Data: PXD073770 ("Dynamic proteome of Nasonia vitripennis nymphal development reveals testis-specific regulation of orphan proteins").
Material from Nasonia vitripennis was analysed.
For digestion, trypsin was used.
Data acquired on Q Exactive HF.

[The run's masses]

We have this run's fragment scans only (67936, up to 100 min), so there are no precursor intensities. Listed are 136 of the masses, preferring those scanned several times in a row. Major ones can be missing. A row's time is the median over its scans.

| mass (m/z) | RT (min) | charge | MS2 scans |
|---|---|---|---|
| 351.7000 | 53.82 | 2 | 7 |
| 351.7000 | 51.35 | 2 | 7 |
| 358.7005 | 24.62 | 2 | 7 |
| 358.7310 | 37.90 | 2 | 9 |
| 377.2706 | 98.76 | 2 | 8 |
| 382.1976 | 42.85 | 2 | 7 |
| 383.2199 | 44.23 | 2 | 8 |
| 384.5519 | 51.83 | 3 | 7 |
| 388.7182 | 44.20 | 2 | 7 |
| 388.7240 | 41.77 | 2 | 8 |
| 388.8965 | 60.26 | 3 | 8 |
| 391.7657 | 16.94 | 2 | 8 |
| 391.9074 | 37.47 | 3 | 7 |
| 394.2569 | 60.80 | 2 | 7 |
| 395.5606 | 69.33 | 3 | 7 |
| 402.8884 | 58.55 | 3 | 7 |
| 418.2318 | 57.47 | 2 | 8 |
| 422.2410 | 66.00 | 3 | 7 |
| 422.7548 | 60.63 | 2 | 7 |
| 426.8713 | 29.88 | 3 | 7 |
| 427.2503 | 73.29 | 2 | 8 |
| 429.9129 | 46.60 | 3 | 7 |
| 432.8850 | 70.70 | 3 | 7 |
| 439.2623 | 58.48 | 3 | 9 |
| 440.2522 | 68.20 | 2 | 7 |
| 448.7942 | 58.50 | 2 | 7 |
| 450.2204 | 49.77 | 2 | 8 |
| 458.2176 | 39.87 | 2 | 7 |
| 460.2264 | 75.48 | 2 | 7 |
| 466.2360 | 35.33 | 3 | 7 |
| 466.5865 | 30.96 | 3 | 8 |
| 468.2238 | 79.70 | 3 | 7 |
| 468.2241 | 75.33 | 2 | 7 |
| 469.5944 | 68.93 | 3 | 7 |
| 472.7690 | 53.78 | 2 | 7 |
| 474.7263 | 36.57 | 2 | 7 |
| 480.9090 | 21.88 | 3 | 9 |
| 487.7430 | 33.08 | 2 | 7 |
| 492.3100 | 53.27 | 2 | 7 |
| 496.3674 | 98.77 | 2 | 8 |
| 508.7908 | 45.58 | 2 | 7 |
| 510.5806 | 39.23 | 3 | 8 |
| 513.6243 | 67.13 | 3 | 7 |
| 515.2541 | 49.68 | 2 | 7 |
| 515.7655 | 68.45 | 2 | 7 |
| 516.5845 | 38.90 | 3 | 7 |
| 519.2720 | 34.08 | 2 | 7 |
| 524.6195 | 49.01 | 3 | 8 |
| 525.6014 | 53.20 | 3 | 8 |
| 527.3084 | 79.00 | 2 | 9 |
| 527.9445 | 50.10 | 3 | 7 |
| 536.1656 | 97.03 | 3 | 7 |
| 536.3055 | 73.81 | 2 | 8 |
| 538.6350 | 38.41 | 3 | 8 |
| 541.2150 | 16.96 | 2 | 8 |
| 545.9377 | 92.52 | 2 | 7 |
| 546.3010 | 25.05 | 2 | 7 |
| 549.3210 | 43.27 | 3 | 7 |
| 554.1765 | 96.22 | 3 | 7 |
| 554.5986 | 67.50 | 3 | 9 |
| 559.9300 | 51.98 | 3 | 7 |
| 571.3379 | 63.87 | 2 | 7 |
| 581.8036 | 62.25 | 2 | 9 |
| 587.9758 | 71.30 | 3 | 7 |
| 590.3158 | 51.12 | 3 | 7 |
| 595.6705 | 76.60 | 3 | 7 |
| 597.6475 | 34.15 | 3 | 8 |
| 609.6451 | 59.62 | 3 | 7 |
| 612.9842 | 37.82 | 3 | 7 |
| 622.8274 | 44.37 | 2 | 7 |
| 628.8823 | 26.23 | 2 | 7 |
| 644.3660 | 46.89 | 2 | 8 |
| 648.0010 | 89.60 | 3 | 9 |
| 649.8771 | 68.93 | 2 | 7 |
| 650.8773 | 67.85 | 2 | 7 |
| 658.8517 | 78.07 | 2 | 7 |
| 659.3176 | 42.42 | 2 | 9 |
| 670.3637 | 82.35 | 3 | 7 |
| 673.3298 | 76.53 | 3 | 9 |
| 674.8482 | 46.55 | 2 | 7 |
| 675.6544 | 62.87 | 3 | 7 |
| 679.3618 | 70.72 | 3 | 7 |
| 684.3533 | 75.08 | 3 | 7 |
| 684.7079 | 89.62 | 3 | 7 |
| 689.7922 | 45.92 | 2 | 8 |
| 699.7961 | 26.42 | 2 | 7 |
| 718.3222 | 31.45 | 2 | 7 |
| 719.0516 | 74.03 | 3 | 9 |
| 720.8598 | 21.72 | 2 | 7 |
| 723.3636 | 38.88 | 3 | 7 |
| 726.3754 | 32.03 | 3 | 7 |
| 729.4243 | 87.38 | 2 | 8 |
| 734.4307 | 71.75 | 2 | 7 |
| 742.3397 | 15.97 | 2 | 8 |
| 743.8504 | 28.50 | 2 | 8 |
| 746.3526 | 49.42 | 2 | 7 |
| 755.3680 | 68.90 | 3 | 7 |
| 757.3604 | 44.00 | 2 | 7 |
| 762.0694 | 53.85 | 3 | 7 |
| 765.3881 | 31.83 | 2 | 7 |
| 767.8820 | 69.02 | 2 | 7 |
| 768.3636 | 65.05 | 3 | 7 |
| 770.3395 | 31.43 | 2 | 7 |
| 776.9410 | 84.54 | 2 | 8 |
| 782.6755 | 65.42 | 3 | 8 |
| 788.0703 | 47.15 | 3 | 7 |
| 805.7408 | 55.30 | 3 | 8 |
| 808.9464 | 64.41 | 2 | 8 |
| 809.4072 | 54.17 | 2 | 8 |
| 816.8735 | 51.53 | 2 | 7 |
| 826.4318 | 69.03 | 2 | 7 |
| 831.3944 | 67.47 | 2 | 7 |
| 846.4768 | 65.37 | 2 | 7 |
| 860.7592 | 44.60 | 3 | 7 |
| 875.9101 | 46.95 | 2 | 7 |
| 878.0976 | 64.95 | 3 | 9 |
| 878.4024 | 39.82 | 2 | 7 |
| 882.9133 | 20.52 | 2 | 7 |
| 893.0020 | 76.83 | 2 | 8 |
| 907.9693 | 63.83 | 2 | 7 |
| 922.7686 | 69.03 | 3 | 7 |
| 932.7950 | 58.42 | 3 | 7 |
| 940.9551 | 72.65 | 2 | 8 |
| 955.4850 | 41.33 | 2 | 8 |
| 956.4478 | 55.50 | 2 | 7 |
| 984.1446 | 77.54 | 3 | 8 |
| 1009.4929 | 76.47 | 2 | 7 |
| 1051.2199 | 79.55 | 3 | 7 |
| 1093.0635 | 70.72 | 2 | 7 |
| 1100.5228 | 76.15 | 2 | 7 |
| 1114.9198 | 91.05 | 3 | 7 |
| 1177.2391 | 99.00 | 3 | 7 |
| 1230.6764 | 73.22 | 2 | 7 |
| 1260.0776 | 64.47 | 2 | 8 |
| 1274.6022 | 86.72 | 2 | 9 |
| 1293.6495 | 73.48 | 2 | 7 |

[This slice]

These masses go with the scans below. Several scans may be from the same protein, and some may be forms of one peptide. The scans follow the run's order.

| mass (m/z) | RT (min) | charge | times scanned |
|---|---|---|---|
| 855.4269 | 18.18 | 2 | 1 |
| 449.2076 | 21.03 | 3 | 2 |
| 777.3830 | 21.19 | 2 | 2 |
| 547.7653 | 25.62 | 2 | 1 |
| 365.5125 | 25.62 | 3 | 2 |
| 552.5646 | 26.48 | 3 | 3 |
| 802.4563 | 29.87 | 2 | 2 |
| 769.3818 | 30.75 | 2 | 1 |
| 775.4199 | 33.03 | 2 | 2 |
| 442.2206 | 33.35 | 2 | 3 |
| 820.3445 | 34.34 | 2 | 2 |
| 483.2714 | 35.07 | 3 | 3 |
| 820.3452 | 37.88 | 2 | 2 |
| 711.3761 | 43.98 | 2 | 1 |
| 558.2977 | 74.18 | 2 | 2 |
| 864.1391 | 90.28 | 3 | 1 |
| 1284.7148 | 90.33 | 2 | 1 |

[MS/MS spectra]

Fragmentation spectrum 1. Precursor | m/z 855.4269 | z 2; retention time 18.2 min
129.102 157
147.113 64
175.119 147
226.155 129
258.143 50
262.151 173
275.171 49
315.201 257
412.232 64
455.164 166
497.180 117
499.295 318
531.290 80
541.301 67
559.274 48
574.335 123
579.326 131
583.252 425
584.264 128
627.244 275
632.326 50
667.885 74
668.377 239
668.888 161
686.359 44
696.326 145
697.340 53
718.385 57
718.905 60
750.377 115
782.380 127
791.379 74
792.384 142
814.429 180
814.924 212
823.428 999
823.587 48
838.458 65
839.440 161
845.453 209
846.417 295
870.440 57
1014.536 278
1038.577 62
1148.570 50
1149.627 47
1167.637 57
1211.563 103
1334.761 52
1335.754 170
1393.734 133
Assignments: 147.113 [y(1) +K], 275.171 [y(2) +Q], 412.232 [y(3) +H], 696.326 [y(5) +HM[Oxidation]], 1211.563 [y(9)], 499.295 [b(4)], 1014.536 [b(8)], 782.380 [b(12)²⁺], 129.102 [y(1)-H2O], 258.143 [y(2)-NH3], 632.326 [y(5)-CH4SO], 823.428 [parent-CH4SO²⁺]
Putative peptide: RKVDWLTDHM[Oxidation]HQK (confidence 99%)

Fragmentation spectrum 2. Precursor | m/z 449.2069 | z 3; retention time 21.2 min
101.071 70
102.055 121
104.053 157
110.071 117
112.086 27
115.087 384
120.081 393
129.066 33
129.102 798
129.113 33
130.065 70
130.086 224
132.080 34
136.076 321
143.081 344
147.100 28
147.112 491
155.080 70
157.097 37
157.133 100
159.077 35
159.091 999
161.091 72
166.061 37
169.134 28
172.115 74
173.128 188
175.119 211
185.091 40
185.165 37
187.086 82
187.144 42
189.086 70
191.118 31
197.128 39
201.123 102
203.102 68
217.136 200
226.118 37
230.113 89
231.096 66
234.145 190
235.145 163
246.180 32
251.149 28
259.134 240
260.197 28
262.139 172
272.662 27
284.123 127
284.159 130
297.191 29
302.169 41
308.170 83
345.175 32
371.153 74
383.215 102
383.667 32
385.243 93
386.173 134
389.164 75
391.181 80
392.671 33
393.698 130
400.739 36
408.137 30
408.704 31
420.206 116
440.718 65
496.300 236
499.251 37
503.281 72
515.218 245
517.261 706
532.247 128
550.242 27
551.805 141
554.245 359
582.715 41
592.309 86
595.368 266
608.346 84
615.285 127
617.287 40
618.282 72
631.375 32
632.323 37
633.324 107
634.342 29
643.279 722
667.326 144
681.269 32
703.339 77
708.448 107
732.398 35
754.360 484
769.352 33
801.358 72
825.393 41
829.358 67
Assignments: 147.112 [y(1) +K], 234.145 [y(2) +S], 420.206 [y(4) +GE], 517.261 [y(5) +P], 259.134 [y(5)²⁺], 703.339 [y(6) +W], 386.173 [b(3) +RND], 515.218 [b(4) +E], 643.279 [b(5) +Q], 829.358 [b(6) +W], 129.102 [y(1)-H2O], 130.086 [y(1)-NH3], 345.175 [y(3)-H2O], 499.251 [y(5)-H2O], 129.113 [a(1)], 615.285 [a(5)], 801.358 [a(6)], 284.123 [internal PGE], 371.153 [internal PGES], 101.071 [Imm-Q], 102.055 [Imm-E], 112.086 [Imm-R-NH3], 159.091 [Imm-W]
Putative peptide: RNDEQWPGESK (confidence 90%)

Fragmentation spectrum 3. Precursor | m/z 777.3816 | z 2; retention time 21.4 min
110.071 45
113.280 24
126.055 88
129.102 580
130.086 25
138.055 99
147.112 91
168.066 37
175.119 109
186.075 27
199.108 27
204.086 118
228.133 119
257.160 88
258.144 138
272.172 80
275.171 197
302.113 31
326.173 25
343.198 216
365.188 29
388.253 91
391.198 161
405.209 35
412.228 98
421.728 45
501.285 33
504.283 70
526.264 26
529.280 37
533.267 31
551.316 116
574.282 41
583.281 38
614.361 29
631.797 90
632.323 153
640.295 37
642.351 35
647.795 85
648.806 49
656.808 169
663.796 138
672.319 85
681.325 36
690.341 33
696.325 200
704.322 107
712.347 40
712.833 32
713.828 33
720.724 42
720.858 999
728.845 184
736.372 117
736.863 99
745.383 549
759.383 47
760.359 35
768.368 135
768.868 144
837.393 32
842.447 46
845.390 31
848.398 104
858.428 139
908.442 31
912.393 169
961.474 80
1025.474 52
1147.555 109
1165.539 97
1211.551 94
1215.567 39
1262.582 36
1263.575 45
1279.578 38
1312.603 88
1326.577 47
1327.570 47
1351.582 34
Compared with scan 1, the neutral mass is about 156.09 Da lighter. Shared peaks include scan 1's y(1), y(2), y(3), y(5) and y(9). Shifted by that mass, divided by the ion's charge: that scan's b(4) to 343.198 (b(3) here), b(8) to 858.428 (b(7) here), b(12)²⁺ to 704.322 (b(11)²⁺ here).
Assignments: 147.112 [y(1) +K], 275.171 [y(2) +Q], 412.228 [y(3) +H], 696.325 [y(5) +HM[Oxidation]], 912.393 [y(7) +TD], 1025.474 [y(8) +L], 1211.551 [y(9) +W], 1326.577 [y(10) +D], 663.796 [y(10)²⁺], 343.198 [b(3) +KVD], 529.280 [b(4) +W], 642.351 [b(5) +L], 858.428 [b(7) +TD], 1279.578 [b(10) +HM[Oxidation]H], 640.295 [b(10)²⁺], 704.322 [b(11)²⁺ +Q], 129.102 [y(1)-H2O], 130.086 [y(1)-NH3], 257.160 [y(2)-H2O], 258.144 [y(2)-NH3], 632.323 [y(5)-CH4SO], 848.398 [y(7)-CH4SO], 961.474 [y(8)-CH4SO], 1147.555 [y(9)-CH4SO], 1262.582 [y(10)-CH4SO], 631.797 [y(10)-CH4SO²⁺], 326.173 [b(3)-NH3], 614.361 [a(5)], 768.368 [parent-H2O²⁺], 768.868 [parent-NH3²⁺], 110.071 [Imm-H], 1263.575 [y(10)-CH4SO isotope], 1327.570 [y(10) isotope]
Putative peptide: KVDWLTDHM[Oxidation]HQK (confidence 99%)

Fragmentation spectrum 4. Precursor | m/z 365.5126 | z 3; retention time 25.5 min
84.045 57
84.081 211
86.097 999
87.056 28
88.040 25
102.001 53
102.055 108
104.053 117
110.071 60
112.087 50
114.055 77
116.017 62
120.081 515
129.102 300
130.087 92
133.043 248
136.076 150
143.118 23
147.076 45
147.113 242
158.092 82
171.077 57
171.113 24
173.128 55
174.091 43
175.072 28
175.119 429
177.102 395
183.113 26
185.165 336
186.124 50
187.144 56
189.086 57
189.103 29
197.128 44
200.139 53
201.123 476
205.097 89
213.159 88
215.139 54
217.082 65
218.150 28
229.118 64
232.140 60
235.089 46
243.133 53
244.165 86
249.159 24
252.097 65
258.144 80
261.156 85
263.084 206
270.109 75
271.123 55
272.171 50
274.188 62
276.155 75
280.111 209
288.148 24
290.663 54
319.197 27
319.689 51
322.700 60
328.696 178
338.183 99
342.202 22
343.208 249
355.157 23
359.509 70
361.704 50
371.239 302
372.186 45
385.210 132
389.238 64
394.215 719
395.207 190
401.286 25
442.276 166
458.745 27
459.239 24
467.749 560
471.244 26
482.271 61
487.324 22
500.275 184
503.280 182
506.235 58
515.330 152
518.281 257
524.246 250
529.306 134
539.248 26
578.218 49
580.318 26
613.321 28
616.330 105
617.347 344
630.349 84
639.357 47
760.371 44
Assignments: 175.119 [y(1) +R], 274.188 [y(2) +V], 371.239 [y(3) +P], 186.124 [y(3)²⁺], 328.696 [y(5)²⁺ +RE], 394.215 [y(6)²⁺ +M], 467.749 [y(7)²⁺ +F], 158.092 [y(1)-NH3], 482.271 [y(4)-H2O], 639.357 [y(5)-NH3], 319.689 [y(5)-H2O²⁺], 385.210 [y(6)-H2O²⁺], 458.745 [y(7)-H2O²⁺], 459.239 [y(7)-NH3²⁺], 578.218 [b(4)-NH3], 133.043 [a(1)], 280.111 [a(2)], 359.509 [parent-H2O³⁺], 84.045 [Imm-E-H2O], 102.055 [Imm-E], 104.053 [Imm-M], 112.087 [Imm-R-NH3], 120.081 [Imm-F]
Putative peptide: C[Carbamidomethyl]FMREPVR (confidence 99%)

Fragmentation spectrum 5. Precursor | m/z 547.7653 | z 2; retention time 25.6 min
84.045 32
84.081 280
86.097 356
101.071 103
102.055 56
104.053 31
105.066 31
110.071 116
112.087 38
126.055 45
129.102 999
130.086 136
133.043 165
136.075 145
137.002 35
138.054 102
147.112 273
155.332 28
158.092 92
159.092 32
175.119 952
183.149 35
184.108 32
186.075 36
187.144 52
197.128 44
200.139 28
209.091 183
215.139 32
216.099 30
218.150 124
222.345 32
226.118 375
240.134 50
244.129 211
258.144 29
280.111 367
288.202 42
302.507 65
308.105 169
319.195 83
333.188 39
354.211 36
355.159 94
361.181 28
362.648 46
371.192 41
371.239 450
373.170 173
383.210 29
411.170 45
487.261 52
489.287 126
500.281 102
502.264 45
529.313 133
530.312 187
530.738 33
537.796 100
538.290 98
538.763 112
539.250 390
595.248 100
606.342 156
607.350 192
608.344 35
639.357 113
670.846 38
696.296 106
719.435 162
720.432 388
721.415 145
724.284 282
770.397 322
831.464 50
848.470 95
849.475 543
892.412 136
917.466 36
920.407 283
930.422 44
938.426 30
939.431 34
Assignments: 175.119 [y(1) +R], 371.239 [y(3) +PV], 500.281 [y(4) +E], 308.105 [b(2) +C[Carbamidomethyl]F], 595.248 [b(4) +MR], 724.284 [b(5) +E], 362.648 [b(5)²⁺], 411.170 [b(6)²⁺ +P], 920.407 [b(7) +V], 158.092 [y(1)-NH3], 354.211 [y(3)-NH3], 639.357 [y(5)-NH3], 770.397 [y(6)-NH3], 917.466 [y(7)-NH3], 133.043 [a(1)], 280.111 [a(2)], 696.296 [a(5)], 892.412 [a(7)], 538.763 [parent-H2O²⁺], 539.250 [parent-NH3²⁺], 84.045 [Imm-E-H2O], 102.055 [Imm-E], 104.053 [Imm-M], 112.087 [Imm-R-NH3]
Putative peptide: C[Carbamidomethyl]FMREPVR (confidence 95%)
Probably co-isolated: DKELSSLTAK (2+), giving 147.112 [y(1)], 218.150 [y(2)], 244.129 [b(2)], 319.195 [y(3)], 373.170 [b(3)], 606.342 [y(6)], 848.470 [y(8)]

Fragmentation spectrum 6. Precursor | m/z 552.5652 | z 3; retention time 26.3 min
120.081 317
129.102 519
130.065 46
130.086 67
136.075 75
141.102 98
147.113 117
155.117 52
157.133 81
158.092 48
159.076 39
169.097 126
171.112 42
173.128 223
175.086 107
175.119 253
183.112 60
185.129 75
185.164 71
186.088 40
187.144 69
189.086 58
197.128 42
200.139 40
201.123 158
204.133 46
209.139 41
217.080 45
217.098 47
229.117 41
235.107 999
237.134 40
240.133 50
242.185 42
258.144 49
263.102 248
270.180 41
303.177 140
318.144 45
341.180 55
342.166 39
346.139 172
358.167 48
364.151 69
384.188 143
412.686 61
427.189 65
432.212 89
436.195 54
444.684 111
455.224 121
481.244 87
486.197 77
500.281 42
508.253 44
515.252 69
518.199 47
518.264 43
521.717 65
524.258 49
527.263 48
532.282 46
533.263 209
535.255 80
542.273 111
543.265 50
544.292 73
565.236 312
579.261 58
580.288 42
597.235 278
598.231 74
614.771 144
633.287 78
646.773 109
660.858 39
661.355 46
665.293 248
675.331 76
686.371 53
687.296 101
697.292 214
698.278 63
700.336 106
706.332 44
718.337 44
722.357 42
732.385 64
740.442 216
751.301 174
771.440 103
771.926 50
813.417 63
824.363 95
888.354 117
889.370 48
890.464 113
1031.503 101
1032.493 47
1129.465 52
Assignments: 175.119 [y(1) +R], 303.177 [y(2) +Q], 432.212 [y(3) +E], 579.261 [y(4) +M[Oxidation]], 751.301 [y(6) +GD], 888.354 [y(7) +H], 444.684 [y(7)²⁺], 518.199 [y(8)²⁺ +M[Oxidation]], 597.235 [y(10)²⁺ +SA], 646.773 [y(11)²⁺ +V], 697.292 [y(12)²⁺ +T], 263.102 [b(2) +DF], 364.151 [b(3) +T], 158.092 [y(1)-NH3], 824.363 [y(7)-CH4SO], 412.686 [y(7)-CH4SO²⁺], 1129.465 [y(10)-CH4SO], 565.236 [y(10)-CH4SO²⁺], 614.771 [y(11)-CH4SO²⁺], 665.293 [y(12)-CH4SO²⁺], 346.139 [b(3)-H2O], 235.107 [a(2)], 240.133 [internal VSA-H2O], 258.144 [internal VSA], 120.081 [Imm-F]
Putative peptide: DFTVSAM[Oxidation]HGDM[Oxidation]EQR (confidence 99%)

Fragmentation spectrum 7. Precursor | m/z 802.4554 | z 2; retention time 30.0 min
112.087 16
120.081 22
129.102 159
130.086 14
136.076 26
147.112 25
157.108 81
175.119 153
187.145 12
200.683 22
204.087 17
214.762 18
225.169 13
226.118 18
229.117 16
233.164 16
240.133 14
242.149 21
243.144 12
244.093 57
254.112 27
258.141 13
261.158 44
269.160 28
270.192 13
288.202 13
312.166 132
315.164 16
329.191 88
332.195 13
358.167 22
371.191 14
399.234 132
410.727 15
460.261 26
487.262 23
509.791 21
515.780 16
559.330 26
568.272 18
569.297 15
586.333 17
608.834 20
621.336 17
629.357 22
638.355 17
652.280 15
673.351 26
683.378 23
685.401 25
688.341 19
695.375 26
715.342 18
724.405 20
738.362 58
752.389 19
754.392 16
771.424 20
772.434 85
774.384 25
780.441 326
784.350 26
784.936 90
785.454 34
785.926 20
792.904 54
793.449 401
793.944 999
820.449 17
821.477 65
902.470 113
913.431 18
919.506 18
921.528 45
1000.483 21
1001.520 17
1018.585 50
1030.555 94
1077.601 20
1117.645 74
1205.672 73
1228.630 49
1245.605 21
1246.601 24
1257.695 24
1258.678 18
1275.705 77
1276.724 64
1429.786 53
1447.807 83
Assignments: 175.119 [y(1) +R], 329.191 [y(3) +PG], 487.262 [y(5) +GT], 586.333 [y(6) +V], 685.401 [y(7) +V], 921.528 [y(9) +HV], 1077.601 [y(11) +GV], 1205.672 [y(12) +Q], 1447.807 [y(14) +LE], 724.405 [y(14)²⁺], 270.192 [b(2) +RL], 399.234 [b(3) +E], 683.378 [b(6) +QGV], 820.449 [b(7) +H], 410.727 [b(7)²⁺], 919.506 [b(8) +V], 460.261 [b(8)²⁺], 1018.585 [b(9) +V], 509.791 [b(9)²⁺], 1117.645 [b(10) +V], 559.330 [b(10)²⁺], 1275.705 [b(12) +GT], 638.355 [b(12)²⁺], 1429.786 [b(14) +PG], 157.108 [y(1)-H2O], 312.166 [y(3)-NH3], 569.297 [y(6)-NH3], 902.470 [b(8)-NH3], 1257.695 [b(12)-H2O], 1258.678 [b(12)-NH3], 629.357 [b(12)-H2O²⁺], 793.449 [parent-H2O²⁺], 793.944 [parent-NH3²⁺], 371.191 [internal LEQ], 112.087 [Imm-R-NH3]
Putative peptide: RLEQGVHVVVGTPGR (confidence 99%)

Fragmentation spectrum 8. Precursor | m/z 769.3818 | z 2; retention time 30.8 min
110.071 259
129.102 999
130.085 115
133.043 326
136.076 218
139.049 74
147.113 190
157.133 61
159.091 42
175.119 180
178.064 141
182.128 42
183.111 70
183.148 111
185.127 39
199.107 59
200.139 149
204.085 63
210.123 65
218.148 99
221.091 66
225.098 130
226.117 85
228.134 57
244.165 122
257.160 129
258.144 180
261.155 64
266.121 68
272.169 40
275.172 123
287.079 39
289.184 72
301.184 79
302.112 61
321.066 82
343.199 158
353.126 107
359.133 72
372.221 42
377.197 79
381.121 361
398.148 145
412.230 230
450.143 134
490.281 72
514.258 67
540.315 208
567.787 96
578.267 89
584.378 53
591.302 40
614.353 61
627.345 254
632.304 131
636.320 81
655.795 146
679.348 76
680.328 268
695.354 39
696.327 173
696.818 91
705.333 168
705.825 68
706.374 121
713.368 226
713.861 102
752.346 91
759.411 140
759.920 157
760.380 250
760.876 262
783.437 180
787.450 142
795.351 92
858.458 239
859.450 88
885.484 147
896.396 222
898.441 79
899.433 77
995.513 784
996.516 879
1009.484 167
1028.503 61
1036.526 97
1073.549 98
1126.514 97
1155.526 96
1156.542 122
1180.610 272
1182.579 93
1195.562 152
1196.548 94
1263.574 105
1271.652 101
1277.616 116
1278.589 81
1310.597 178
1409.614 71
Against scan 3, the neutral mass is about 16.00 Da lighter. The peaks in common include scan 3's b(3), y(1), y(2) and y(3). Moved by the same mass, divided by the ion's charge: scan 3's b(10) to 1263.574, b(10)²⁺ to 632.304, b(11)²⁺ to 696.327, y(5) to 680.328, y(7) to 896.396.
Assignments: 147.113 [y(1) +K], 275.172 [y(2) +Q], 412.230 [y(3) +H], 680.328 [y(5) +HM], 795.351 [y(6) +D], 896.396 [y(7) +T], 1009.484 [y(8) +L], 1195.562 [y(9) +W], 1310.597 [y(10) +D], 655.795 [y(10)²⁺], 705.333 [y(11)²⁺ +V], 343.199 [b(3) +KVD], 995.513 [b(8)], 1126.514 [b(9) +M], 1263.574 [b(10) +H], 632.304 [b(10)²⁺], 696.327 [b(11)²⁺ +Q], 129.102 [y(1)-H2O], 130.085 [y(1)-NH3], 257.160 [y(2)-H2O], 258.144 [y(2)-NH3], 696.818 [y(11)-NH3²⁺], 760.380 [parent-H2O²⁺], 760.876 [parent-NH3²⁺], 110.071 [Imm-H], 159.091 [Imm-W], 996.516 [b(8) isotope]
Putative peptide: KVDWLTDHMHQK (confidence 99%)
Probably co-isolated: YGC[Carbamidomethyl]C[Carbamidomethyl]PDGVSPAAGPK (2+), giving 221.091 [b(2)], 244.165 [y(2)], 301.184 [y(3)], 372.221 [y(4)], 381.121 [b(3)], 540.315 [y(6)], 627.345 [y(7)], 783.437 [y(9)]

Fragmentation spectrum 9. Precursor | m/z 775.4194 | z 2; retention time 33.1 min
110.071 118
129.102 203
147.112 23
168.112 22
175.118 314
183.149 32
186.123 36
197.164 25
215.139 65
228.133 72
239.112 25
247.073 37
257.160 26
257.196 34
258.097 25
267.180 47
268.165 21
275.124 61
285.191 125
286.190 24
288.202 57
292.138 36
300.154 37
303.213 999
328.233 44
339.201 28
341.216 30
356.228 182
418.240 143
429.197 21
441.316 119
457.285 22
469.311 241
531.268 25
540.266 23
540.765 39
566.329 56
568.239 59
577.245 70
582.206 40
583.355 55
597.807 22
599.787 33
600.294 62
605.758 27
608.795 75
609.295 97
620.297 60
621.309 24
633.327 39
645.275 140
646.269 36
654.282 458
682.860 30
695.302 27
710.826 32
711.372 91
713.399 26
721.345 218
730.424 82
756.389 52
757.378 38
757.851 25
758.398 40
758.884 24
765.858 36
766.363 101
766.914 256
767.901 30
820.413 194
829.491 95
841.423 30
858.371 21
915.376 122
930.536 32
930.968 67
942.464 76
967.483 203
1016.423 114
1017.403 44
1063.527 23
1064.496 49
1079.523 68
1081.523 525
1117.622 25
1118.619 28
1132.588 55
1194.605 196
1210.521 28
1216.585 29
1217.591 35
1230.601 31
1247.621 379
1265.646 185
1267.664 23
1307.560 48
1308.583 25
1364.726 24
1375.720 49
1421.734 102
Assignments: 175.118 [y(1) +R], 303.213 [y(2) +K], 418.240 [y(3) +D], 620.297 [y(5) +SD], 721.345 [y(6) +T], 820.413 [y(7) +V], 967.483 [y(8) +F], 1081.523 [y(9) +N], 1194.605 [y(10) +I], 597.807 [y(10)²⁺], 1265.646 [y(11) +A], 633.327 [y(11)²⁺], 1364.726 [y(12) +V], 682.860 [y(12)²⁺], 1421.734 [y(13) +G], 711.372 [y(13)²⁺], 186.123 [b(2) +KG], 285.191 [b(3) +V], 356.228 [b(4) +A], 469.311 [b(5) +I], 583.355 [b(6) +N], 730.424 [b(7) +F], 829.491 [b(8) +V], 930.536 [b(9) +T], 1132.588 [b(11) +SD], 1247.621 [b(12) +D], 1375.720 [b(13) +K], 286.190 [y(2)-NH3], 1064.496 [y(9)-NH3], 168.112 [b(2)-H2O], 267.180 [b(3)-H2O], 268.165 [b(3)-NH3], 339.201 [b(4)-NH3], 566.329 [b(6)-NH3], 713.399 [b(7)-NH3], 1230.601 [b(12)-NH3], 257.196 [a(3)], 328.233 [a(4)], 441.316 [a(5)], 228.133 [internal IN], 341.216 [internal GVAI]
Putative peptide: KGVAINFVTSDDKR (confidence 99%)
Probably co-isolated: ELPGHTGYLSC[Carbamidomethyl]C[Carbamidomethyl]R (2+), giving 582.206 [y(4)], 915.376 [y(7)], 1016.423 [y(8)], 1307.560 [y(11)]

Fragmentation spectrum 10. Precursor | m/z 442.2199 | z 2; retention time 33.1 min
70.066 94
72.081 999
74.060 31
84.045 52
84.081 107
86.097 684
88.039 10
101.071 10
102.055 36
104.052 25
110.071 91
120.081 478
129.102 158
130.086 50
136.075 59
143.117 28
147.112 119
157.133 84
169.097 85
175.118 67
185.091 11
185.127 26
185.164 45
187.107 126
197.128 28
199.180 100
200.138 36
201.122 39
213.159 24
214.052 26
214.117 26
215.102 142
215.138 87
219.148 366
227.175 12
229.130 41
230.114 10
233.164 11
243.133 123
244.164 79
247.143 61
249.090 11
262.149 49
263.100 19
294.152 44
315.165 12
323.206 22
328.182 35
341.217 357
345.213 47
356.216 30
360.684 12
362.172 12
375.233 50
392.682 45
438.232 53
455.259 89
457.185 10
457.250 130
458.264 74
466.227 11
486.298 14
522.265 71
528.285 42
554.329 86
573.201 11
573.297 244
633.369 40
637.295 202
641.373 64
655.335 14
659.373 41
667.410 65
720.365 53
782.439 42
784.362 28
Assignments: 175.118 [y(1) +R], 262.149 [y(2) +S], 375.233 [y(3) +I], 522.265 [y(4) +M[Oxidation]], 637.295 [y(5) +D], 784.362 [y(6) +F], 392.682 [y(6)²⁺], 247.143 [b(2) +VF], 362.172 [b(3) +D], 573.297 [y(5)-CH4SO], 720.365 [y(6)-CH4SO], 360.684 [y(6)-CH4SO²⁺], 229.130 [b(2)-H2O], 219.148 [a(2)], 201.122 [internal IS], 263.100 [internal FD], 72.081 [Imm-V], 86.097 [Imm-L/I], 88.039 [Imm-D], 104.052 [Imm-M], 120.081 [Imm-F]
Putative peptide: VFDM[Oxidation]ISR (confidence 99%)
Probably co-isolated: VDIVNPPK (2+), giving 147.112 [y(1)], 215.102 [b(2)], 244.164 [y(2)], 328.182 [b(3)], 341.217 [y(3)], 455.259 [y(4)], 554.329 [y(5)], 667.410 [y(6)], 782.439 [y(7)]

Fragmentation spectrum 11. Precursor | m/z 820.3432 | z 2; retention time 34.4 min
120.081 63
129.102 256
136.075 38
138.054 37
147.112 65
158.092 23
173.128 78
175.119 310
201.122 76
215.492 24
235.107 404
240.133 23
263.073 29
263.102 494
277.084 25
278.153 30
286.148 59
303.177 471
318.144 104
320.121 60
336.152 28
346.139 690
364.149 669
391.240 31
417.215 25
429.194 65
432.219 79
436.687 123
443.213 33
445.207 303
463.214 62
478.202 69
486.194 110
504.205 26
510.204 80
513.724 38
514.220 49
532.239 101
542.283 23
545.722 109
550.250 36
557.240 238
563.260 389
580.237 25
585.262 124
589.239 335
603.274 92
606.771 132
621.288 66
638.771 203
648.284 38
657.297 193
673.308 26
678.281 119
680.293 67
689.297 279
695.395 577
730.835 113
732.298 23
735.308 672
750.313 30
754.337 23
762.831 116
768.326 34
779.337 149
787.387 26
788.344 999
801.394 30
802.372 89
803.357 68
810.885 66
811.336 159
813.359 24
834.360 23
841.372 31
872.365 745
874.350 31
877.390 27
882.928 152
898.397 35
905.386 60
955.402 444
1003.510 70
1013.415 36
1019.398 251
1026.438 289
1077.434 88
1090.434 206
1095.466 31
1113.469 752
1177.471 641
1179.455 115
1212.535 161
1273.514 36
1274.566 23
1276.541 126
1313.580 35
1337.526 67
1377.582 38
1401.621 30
Compared with scan 6, this peptide measures about 16.00 Da lighter. The peaks in common include scan 6's b(2), b(3), y(1), y(2) and y(3). Moved by the same mass, divided by the ion's charge: scan 6's y(4) to 563.260, y(6) to 735.308, y(7) to 872.365, y(7)²⁺ to 436.687, y(8)²⁺ to 510.204.
Assignments: 175.119 [y(1) +R], 303.177 [y(2) +Q], 432.219 [y(3) +E], 563.260 [y(4) +M], 678.281 [y(5) +D], 735.308 [y(6) +G], 872.365 [y(7) +H], 436.687 [y(7)²⁺], 1019.398 [y(8) +M[Oxidation]], 510.204 [y(8)²⁺], 1090.434 [y(9) +A], 545.722 [y(9)²⁺], 1177.471 [y(10) +S], 589.239 [y(10)²⁺], 1276.541 [y(11) +V], 638.771 [y(11)²⁺], 1377.582 [y(12) +T], 689.297 [y(12)²⁺], 762.831 [y(13)²⁺ +F], 263.102 [b(2) +DF], 364.149 [b(3) +T], 463.214 [b(4) +V], 550.250 [b(5) +S], 621.288 [b(6) +A], 768.326 [b(7) +M[Oxidation]], 905.386 [b(8) +H], 1077.434 [b(10) +GD], 158.092 [y(1)-NH3], 286.148 [y(2)-NH3], 955.402 [y(8)-CH4SO], 478.202 [y(8)-CH4SO²⁺], 1026.438 [y(9)-CH4SO], 513.724 [y(9)-CH4SO²⁺], 1113.469 [y(10)-CH4SO], 557.240 [y(10)-CH4SO²⁺], 580.237 [y(10)-H2O²⁺], 1212.535 [y(11)-CH4SO], 606.771 [y(11)-CH4SO²⁺], 1313.580 [y(12)-CH4SO], 657.297 [y(12)-CH4SO²⁺], 680.293 [y(12)-H2O²⁺], 730.835 [y(13)-CH4SO²⁺], 346.139 [b(3)-H2O], 445.207 [b(4)-H2O], 532.239 [b(5)-H2O], 603.274 [b(6)-H2O], 750.313 [b(7)-H2O], 1273.514 [b(12)-CH4SO], 235.107 [a(2)], 336.152 [a(3)], 877.390 [a(8)], 788.344 [parent-CH4SO²⁺], 811.336 [parent-H2O²⁺], 173.128 [internal TV-CO], 201.122 [internal TV], 120.081 [Imm-F]
Putative peptide: DFTVSAM[Oxidation]HGDMEQR (confidence 99%)

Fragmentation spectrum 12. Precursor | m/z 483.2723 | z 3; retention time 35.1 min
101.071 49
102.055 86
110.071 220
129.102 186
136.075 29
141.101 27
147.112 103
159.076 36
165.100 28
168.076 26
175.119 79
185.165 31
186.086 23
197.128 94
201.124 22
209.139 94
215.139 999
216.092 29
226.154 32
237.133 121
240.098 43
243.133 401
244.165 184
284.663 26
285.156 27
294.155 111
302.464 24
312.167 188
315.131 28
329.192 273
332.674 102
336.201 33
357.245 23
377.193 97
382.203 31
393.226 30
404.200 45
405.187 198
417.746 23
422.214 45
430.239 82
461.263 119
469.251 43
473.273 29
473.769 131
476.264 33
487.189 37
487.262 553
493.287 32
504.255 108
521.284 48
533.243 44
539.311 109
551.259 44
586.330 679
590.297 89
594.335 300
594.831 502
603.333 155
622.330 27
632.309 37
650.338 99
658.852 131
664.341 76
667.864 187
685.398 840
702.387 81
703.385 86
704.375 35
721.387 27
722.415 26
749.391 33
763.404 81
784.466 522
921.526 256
Relative to scan 7, the neutral mass is about 156.10 Da lighter. Shared peaks include that scan's y(1), y(3), y(5), y(6), y(7) and y(9). Moved by the same mass, divided by the ion's charge: that scan's b(3) to 243.133 (b(2) here), b(7) to 664.341 (b(6) here), b(7)²⁺ to 332.674 (b(6)²⁺ here), b(8) to 763.404 (b(7) here), b(8)²⁺ to 382.203 (b(7)²⁺ here).
Assignments: 175.119 [y(1) +R], 329.192 [y(3) +PG], 165.100 [y(3)²⁺], 430.239 [y(4) +T], 487.262 [y(5) +G], 586.330 [y(6) +V], 685.398 [y(7) +V], 784.466 [y(8) +V], 921.526 [y(9) +H], 461.263 [y(9)²⁺], 539.311 [y(11)²⁺ +GV], 603.333 [y(12)²⁺ +Q], 667.864 [y(13)²⁺ +E], 243.133 [b(2) +LE], 664.341 [b(6)], 332.674 [b(6)²⁺], 763.404 [b(7) +V], 382.203 [b(7)²⁺], 312.167 [y(3)-NH3], 469.251 [y(5)-H2O], 284.663 [y(6)-H2O²⁺], 285.156 [y(6)-NH3²⁺], 594.335 [y(12)-H2O²⁺], 594.831 [y(12)-NH3²⁺], 658.852 [y(13)-H2O²⁺], 215.139 [a(2)], 159.076 [internal GT], 186.086 [internal QG], 209.139 [internal VH-CO], 237.133 [internal VH], 294.155 [internal GVH], 315.131 [internal EQG], 336.201 [internal VHV], 393.226 [internal GVHV], 422.214 [internal QGVH], 101.071 [Imm-Q], 102.055 [Imm-E], 110.071 [Imm-H]
Putative peptide: LEQGVHVVVGTPGR (confidence 99%)

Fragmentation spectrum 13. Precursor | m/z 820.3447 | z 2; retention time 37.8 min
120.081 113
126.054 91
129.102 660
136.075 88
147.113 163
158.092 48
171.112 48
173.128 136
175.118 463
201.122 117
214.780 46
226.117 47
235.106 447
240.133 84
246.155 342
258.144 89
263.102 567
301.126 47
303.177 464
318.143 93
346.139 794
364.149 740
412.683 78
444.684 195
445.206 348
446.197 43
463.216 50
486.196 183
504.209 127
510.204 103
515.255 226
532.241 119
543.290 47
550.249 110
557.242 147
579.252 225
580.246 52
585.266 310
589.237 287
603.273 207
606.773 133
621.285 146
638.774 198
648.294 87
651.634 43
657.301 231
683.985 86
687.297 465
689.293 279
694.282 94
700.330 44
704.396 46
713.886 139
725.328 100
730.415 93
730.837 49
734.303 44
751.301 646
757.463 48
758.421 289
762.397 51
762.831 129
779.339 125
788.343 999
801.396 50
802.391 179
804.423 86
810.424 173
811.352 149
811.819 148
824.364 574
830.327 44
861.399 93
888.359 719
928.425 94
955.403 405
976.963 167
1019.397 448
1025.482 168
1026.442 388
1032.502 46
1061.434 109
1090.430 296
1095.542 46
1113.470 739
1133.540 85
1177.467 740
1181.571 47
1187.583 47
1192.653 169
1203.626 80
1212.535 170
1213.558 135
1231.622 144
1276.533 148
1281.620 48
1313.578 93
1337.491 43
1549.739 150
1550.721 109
The same precursor as scan 11, but 3 min later. A modification may sit on another residue here, which would move the fragments between the two sites. Shared peaks include scan 11's y(8)²⁺, y(9), y(10), y(10)²⁺, y(11), y(11)²⁺, y(12)²⁺ and y(13)²⁺.
Assignments: 175.118 [y(1) +R], 303.177 [y(2) +Q], 579.252 [y(4) +M[Oxidation]E], 694.282 [y(5) +D], 751.301 [y(6) +G], 888.359 [y(7) +H], 444.684 [y(7)²⁺], 1019.397 [y(8) +M], 510.204 [y(8)²⁺], 1090.430 [y(9) +A], 1177.467 [y(10) +S], 589.237 [y(10)²⁺], 1276.533 [y(11) +V], 638.774 [y(11)²⁺], 689.293 [y(12)²⁺ +T], 762.831 [y(13)²⁺ +F], 263.102 [b(2) +DF], 364.149 [b(3) +T], 463.216 [b(4) +V], 550.249 [b(5) +S], 621.285 [b(6) +A], 1061.434 [b(10)], 158.092 [y(1)-NH3], 515.255 [y(4)-CH4SO], 824.364 [y(7)-CH4SO], 412.683 [y(7)-CH4SO²⁺], 955.403 [y(8)-CH4SO], 1026.442 [y(9)-CH4SO], 1113.470 [y(10)-CH4SO], 557.242 [y(10)-CH4SO²⁺], 1212.535 [y(11)-CH4SO], 606.773 [y(11)-CH4SO²⁺], 1313.578 [y(12)-CH4SO], 346.139 [b(3)-H2O], 445.206 [b(4)-H2O], 532.241 [b(5)-H2O], 603.273 [b(6)-H2O], 235.106 [a(2)], 788.343 [parent-CH4SO²⁺], 811.819 [parent-NH3²⁺], 173.128 [internal TV-CO], 201.122 [internal TV], 240.133 [internal VSA-H2O], 258.144 [internal VSA], 120.081 [Imm-F]
Putative peptide: DFTVSAMHGDM[Oxidation]EQR (confidence 99%)

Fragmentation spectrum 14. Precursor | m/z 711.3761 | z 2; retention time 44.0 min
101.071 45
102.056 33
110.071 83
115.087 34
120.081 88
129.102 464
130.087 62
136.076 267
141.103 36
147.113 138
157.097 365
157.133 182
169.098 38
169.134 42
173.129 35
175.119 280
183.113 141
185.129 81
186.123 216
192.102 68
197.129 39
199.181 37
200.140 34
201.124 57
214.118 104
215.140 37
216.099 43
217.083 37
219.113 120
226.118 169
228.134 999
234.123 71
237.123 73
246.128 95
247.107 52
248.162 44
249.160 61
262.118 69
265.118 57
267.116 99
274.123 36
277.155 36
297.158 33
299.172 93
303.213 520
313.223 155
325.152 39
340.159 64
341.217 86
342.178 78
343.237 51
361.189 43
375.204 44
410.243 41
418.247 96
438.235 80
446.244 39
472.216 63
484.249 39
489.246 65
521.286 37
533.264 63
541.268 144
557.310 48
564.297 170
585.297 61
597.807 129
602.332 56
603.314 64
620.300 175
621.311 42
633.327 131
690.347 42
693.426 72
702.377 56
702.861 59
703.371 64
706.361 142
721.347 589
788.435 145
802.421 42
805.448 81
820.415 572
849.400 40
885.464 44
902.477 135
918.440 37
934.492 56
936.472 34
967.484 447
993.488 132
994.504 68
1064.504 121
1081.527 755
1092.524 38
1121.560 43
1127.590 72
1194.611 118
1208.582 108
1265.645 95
Relative to scan 9, this peptide measures about 128.09 Da lighter. Recurring here: scan 9's y(6), y(7), y(8), y(9), y(10), y(10)²⁺, y(11) and y(11)²⁺. Shifted by that mass: scan 9's b(4) to 228.134 (b(3) here), b(5) to 341.217 (b(4) here), b(7) to 602.332 (b(6) here).
Assignments: 175.119 [y(1) +R], 303.213 [y(2) +K], 533.264 [y(4) +DD], 620.300 [y(5) +S], 721.347 [y(6) +T], 820.415 [y(7) +V], 967.484 [y(8) +F], 484.249 [y(8)²⁺], 1081.527 [y(9) +N], 541.268 [y(9)²⁺], 1194.611 [y(10) +I], 597.807 [y(10)²⁺], 1265.645 [y(11) +A], 633.327 [y(11)²⁺], 157.097 [b(2) +GV], 228.134 [b(3) +A], 341.217 [b(4) +I], 602.332 [b(6) +NF], 1064.504 [y(9)-NH3], 438.235 [b(5)-NH3], 585.297 [b(6)-NH3], 129.102 [a(2)], 200.140 [a(3)], 313.223 [a(4)], 702.861 [parent-NH3²⁺], 157.133 [internal AI-CO], 173.129 [internal VT-CO], 183.113 [internal VT-H2O], 185.129 [internal AI], 201.124 [internal VT], 234.123 [internal NF-CO], 262.118 [internal NF], 299.172 [internal AIN], 361.189 [internal NFV], 375.204 [internal INF], 120.081 [Imm-F]
Putative peptide: GVAINFVTSDDKR (confidence 99%)

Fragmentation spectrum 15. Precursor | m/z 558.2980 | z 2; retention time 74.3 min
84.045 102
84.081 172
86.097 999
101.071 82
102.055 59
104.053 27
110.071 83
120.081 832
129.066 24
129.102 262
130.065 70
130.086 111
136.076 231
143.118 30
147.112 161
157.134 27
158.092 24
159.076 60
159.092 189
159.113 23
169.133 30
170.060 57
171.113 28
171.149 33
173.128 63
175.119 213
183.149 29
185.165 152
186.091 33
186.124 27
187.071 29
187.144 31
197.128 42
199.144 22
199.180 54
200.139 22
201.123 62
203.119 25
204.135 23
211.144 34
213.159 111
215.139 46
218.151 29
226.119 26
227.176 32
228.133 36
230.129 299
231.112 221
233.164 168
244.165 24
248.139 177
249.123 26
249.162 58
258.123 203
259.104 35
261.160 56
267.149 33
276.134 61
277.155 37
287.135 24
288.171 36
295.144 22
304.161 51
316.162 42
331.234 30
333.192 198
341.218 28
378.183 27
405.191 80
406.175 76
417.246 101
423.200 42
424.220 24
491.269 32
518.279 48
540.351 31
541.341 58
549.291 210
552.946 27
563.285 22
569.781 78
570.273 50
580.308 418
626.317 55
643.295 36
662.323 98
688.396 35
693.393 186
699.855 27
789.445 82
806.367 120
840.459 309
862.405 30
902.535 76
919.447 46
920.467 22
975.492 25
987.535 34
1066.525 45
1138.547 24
Assignments: 175.119 [y(1) +R], 304.161 [y(2) +E], 417.246 [y(3) +I], 580.308 [y(4) +Y], 693.393 [y(5) +I], 840.459 [y(6) +F], 987.535 [y(7) +F], 276.134 [b(2) +QF], 423.200 [b(3) +F], 158.092 [y(1)-NH3], 287.135 [y(2)-NH3], 563.285 [y(4)-NH3], 258.123 [b(2)-H2O], 259.104 [b(2)-NH3], 405.191 [b(3)-H2O], 406.175 [b(3)-NH3], 518.279 [b(4)-H2O], 101.071 [a(1)], 248.139 [a(2)], 549.291 [parent-H2O²⁺], 233.164 [internal FI-CO], 249.162 [internal IY-CO], 261.160 [internal FI], 267.149 [internal FF-CO], 277.155 [internal IY], 295.144 [internal FF], 424.220 [internal FIY], 84.045 [Imm-E-H2O], 86.097 [Imm-L/I], 102.055 [Imm-E], 120.081 [Imm-F], 136.076 [Imm-Y]
Putative peptide: QFFIYIER (confidence 99%)

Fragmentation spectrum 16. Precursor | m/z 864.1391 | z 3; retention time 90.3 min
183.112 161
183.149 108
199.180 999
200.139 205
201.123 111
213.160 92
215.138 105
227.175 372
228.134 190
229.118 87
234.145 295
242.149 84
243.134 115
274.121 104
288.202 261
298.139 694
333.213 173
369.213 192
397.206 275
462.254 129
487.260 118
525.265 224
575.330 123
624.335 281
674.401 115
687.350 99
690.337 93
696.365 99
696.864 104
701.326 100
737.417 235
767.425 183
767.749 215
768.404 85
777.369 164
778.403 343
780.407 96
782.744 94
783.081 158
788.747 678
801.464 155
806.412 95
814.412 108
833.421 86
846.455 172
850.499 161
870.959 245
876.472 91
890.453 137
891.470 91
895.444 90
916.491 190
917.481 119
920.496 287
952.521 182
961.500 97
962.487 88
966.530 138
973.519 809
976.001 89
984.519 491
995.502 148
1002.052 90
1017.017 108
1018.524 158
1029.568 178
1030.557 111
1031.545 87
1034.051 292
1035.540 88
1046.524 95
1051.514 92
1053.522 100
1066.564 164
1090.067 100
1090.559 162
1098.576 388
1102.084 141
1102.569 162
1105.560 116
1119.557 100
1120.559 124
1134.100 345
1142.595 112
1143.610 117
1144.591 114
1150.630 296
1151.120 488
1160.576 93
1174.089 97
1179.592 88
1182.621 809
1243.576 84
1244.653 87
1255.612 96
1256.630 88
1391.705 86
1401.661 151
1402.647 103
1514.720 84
Assignments: nothing assigned
Putative peptide: none found

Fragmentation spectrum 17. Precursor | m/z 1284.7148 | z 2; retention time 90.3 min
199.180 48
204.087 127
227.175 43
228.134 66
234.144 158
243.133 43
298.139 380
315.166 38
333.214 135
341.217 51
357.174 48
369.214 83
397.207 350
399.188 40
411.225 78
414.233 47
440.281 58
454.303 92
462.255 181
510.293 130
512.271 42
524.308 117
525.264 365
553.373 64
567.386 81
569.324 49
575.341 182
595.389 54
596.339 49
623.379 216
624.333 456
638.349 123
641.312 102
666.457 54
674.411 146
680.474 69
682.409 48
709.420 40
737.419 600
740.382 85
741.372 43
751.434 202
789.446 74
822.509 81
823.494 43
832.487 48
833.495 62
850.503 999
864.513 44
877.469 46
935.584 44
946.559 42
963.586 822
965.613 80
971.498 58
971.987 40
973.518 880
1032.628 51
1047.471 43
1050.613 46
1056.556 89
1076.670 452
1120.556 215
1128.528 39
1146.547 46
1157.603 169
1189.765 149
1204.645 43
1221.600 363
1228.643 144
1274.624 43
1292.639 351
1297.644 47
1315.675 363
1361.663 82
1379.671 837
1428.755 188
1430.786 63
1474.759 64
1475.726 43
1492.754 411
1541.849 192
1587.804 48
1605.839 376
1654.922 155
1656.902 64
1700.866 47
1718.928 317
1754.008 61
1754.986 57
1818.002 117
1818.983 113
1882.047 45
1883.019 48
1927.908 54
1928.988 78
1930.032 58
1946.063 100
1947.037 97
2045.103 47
Assignments: 234.144 [y(2) +SK], 333.214 [y(3) +V], 462.255 [y(4) +E], 575.341 [y(5) +L], 674.411 [y(6) +V], 973.518 [y(9) +PSD], 1120.556 [y(10) +M[Oxidation]], 1221.600 [y(11) +T], 1292.639 [y(12) +A], 1379.671 [y(13) +S], 1492.754 [y(14) +L], 1605.839 [y(15) +L], 1718.928 [y(16) +I], 1818.002 [y(17) +V], 1946.063 [y(18) +Q], 2045.103 [y(19) +V], 227.175 [b(2) +LL], 524.308 [b(5) +PAE], 623.379 [b(6) +V], 751.434 [b(7) +Q], 850.503 [b(8) +V], 963.586 [b(9) +I], 1076.670 [b(10) +L], 1189.765 [b(11) +L], 1056.556 [y(10)-CH4SO], 1157.603 [y(11)-CH4SO], 1228.643 [y(12)-CH4SO], 1274.624 [y(12)-H2O], 1315.675 [y(13)-CH4SO], 1361.663 [y(13)-H2O], 1428.755 [y(14)-CH4SO], 1474.759 [y(14)-H2O], 1475.726 [y(14)-NH3], 1541.849 [y(15)-CH4SO], 1654.922 [y(16)-CH4SO], 1882.047 [y(18)-CH4SO], 832.487 [b(8)-H2O], 946.559 [b(9)-NH3], 199.180 [a(2)], 822.509 [a(8)], 228.134 [internal VQ], 243.133 [internal LE], 298.139 [internal PAE], 341.217 [internal QVI], 357.174 [internal EVQ], 397.207 [internal PAEV], 399.188 [internal PSDV], 411.225 [internal LPAE], 454.303 [internal QVIL], 512.271 [internal PSDVL], 525.264 [internal PAEVQ], 624.333 [internal PAEVQV], 641.312 [internal PSDVLE]
Putative peptide: LLPAEVQVILLSATM[Oxidation]PSDVLEVSK (confidence 99%)

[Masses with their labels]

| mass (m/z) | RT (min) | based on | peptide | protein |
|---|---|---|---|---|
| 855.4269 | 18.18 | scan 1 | RKVDWLTDHM[Oxidation]HQK | Eukaryotic initiation factor 4A (A0A7M7TC19) |
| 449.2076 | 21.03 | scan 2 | RNDEQWPGESK | Eukaryotic initiation factor 4A (A0A7M7TC19) |
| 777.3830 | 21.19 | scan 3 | KVDWLTDHM[Oxidation]HQK | Eukaryotic initiation factor 4A (A0A7M7TC19) |
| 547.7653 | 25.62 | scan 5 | C[Carbamidomethyl]FMREPVR | Eukaryotic initiation factor 4A (A0A7M7TC19) |
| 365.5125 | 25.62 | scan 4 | C[Carbamidomethyl]FMREPVR | Eukaryotic initiation factor 4A (A0A7M7TC19) |
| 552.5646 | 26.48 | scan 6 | DFTVSAM[Oxidation]HGDM[Oxidation]EQR | Eukaryotic initiation factor 4A (A0A7M7TC19) |
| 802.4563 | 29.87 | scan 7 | RLEQGVHVVVGTPGR | Eukaryotic initiation factor 4A (A0A7M7TC19) |
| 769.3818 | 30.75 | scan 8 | KVDWLTDHMHQK | Eukaryotic initiation factor 4A (A0A7M7TC19) |
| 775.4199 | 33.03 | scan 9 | KGVAINFVTSDDKR | Eukaryotic initiation factor 4A (A0A7M7TC19) |
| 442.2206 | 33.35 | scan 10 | VFDM[Oxidation]ISR | Eukaryotic initiation factor 4A (A0A7M7TC19) |
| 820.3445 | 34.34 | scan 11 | DFTVSAM[Oxidation]HGDMEQR | Eukaryotic initiation factor 4A (A0A7M7TC19) |
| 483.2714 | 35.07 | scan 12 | LEQGVHVVVGTPGR | Eukaryotic initiation factor 4A (A0A7M7TC19) |
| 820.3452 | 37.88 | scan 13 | DFTVSAMHGDM[Oxidation]EQR | Eukaryotic initiation factor 4A (A0A7M7TC19) |
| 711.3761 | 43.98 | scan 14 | GVAINFVTSDDKR | Eukaryotic initiation factor 4A (A0A7M7TC19) |
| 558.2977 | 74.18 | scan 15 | QFFIYIER | Eukaryotic initiation factor 4A (A0A7M7TC19) |
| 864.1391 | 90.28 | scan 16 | unknown | - |
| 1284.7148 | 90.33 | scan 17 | LLPAEVQVILLSATM[Oxidation]PSDVLEVSK | Eukaryotic initiation factor 4A (A0A7M7TC19) |

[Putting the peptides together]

- Scans 1, 2, 3, 4, 5, 6, 7, 8, 9, 10, 11, 12, 13, 14, 15 and 17: 12 peptides of Eukaryotic initiation factor 4A (A0A7M7TC19). These scans cover residues 7-17, 164-185, 219-250, 265-272, 300-326 and 386-399 of its 423 residues.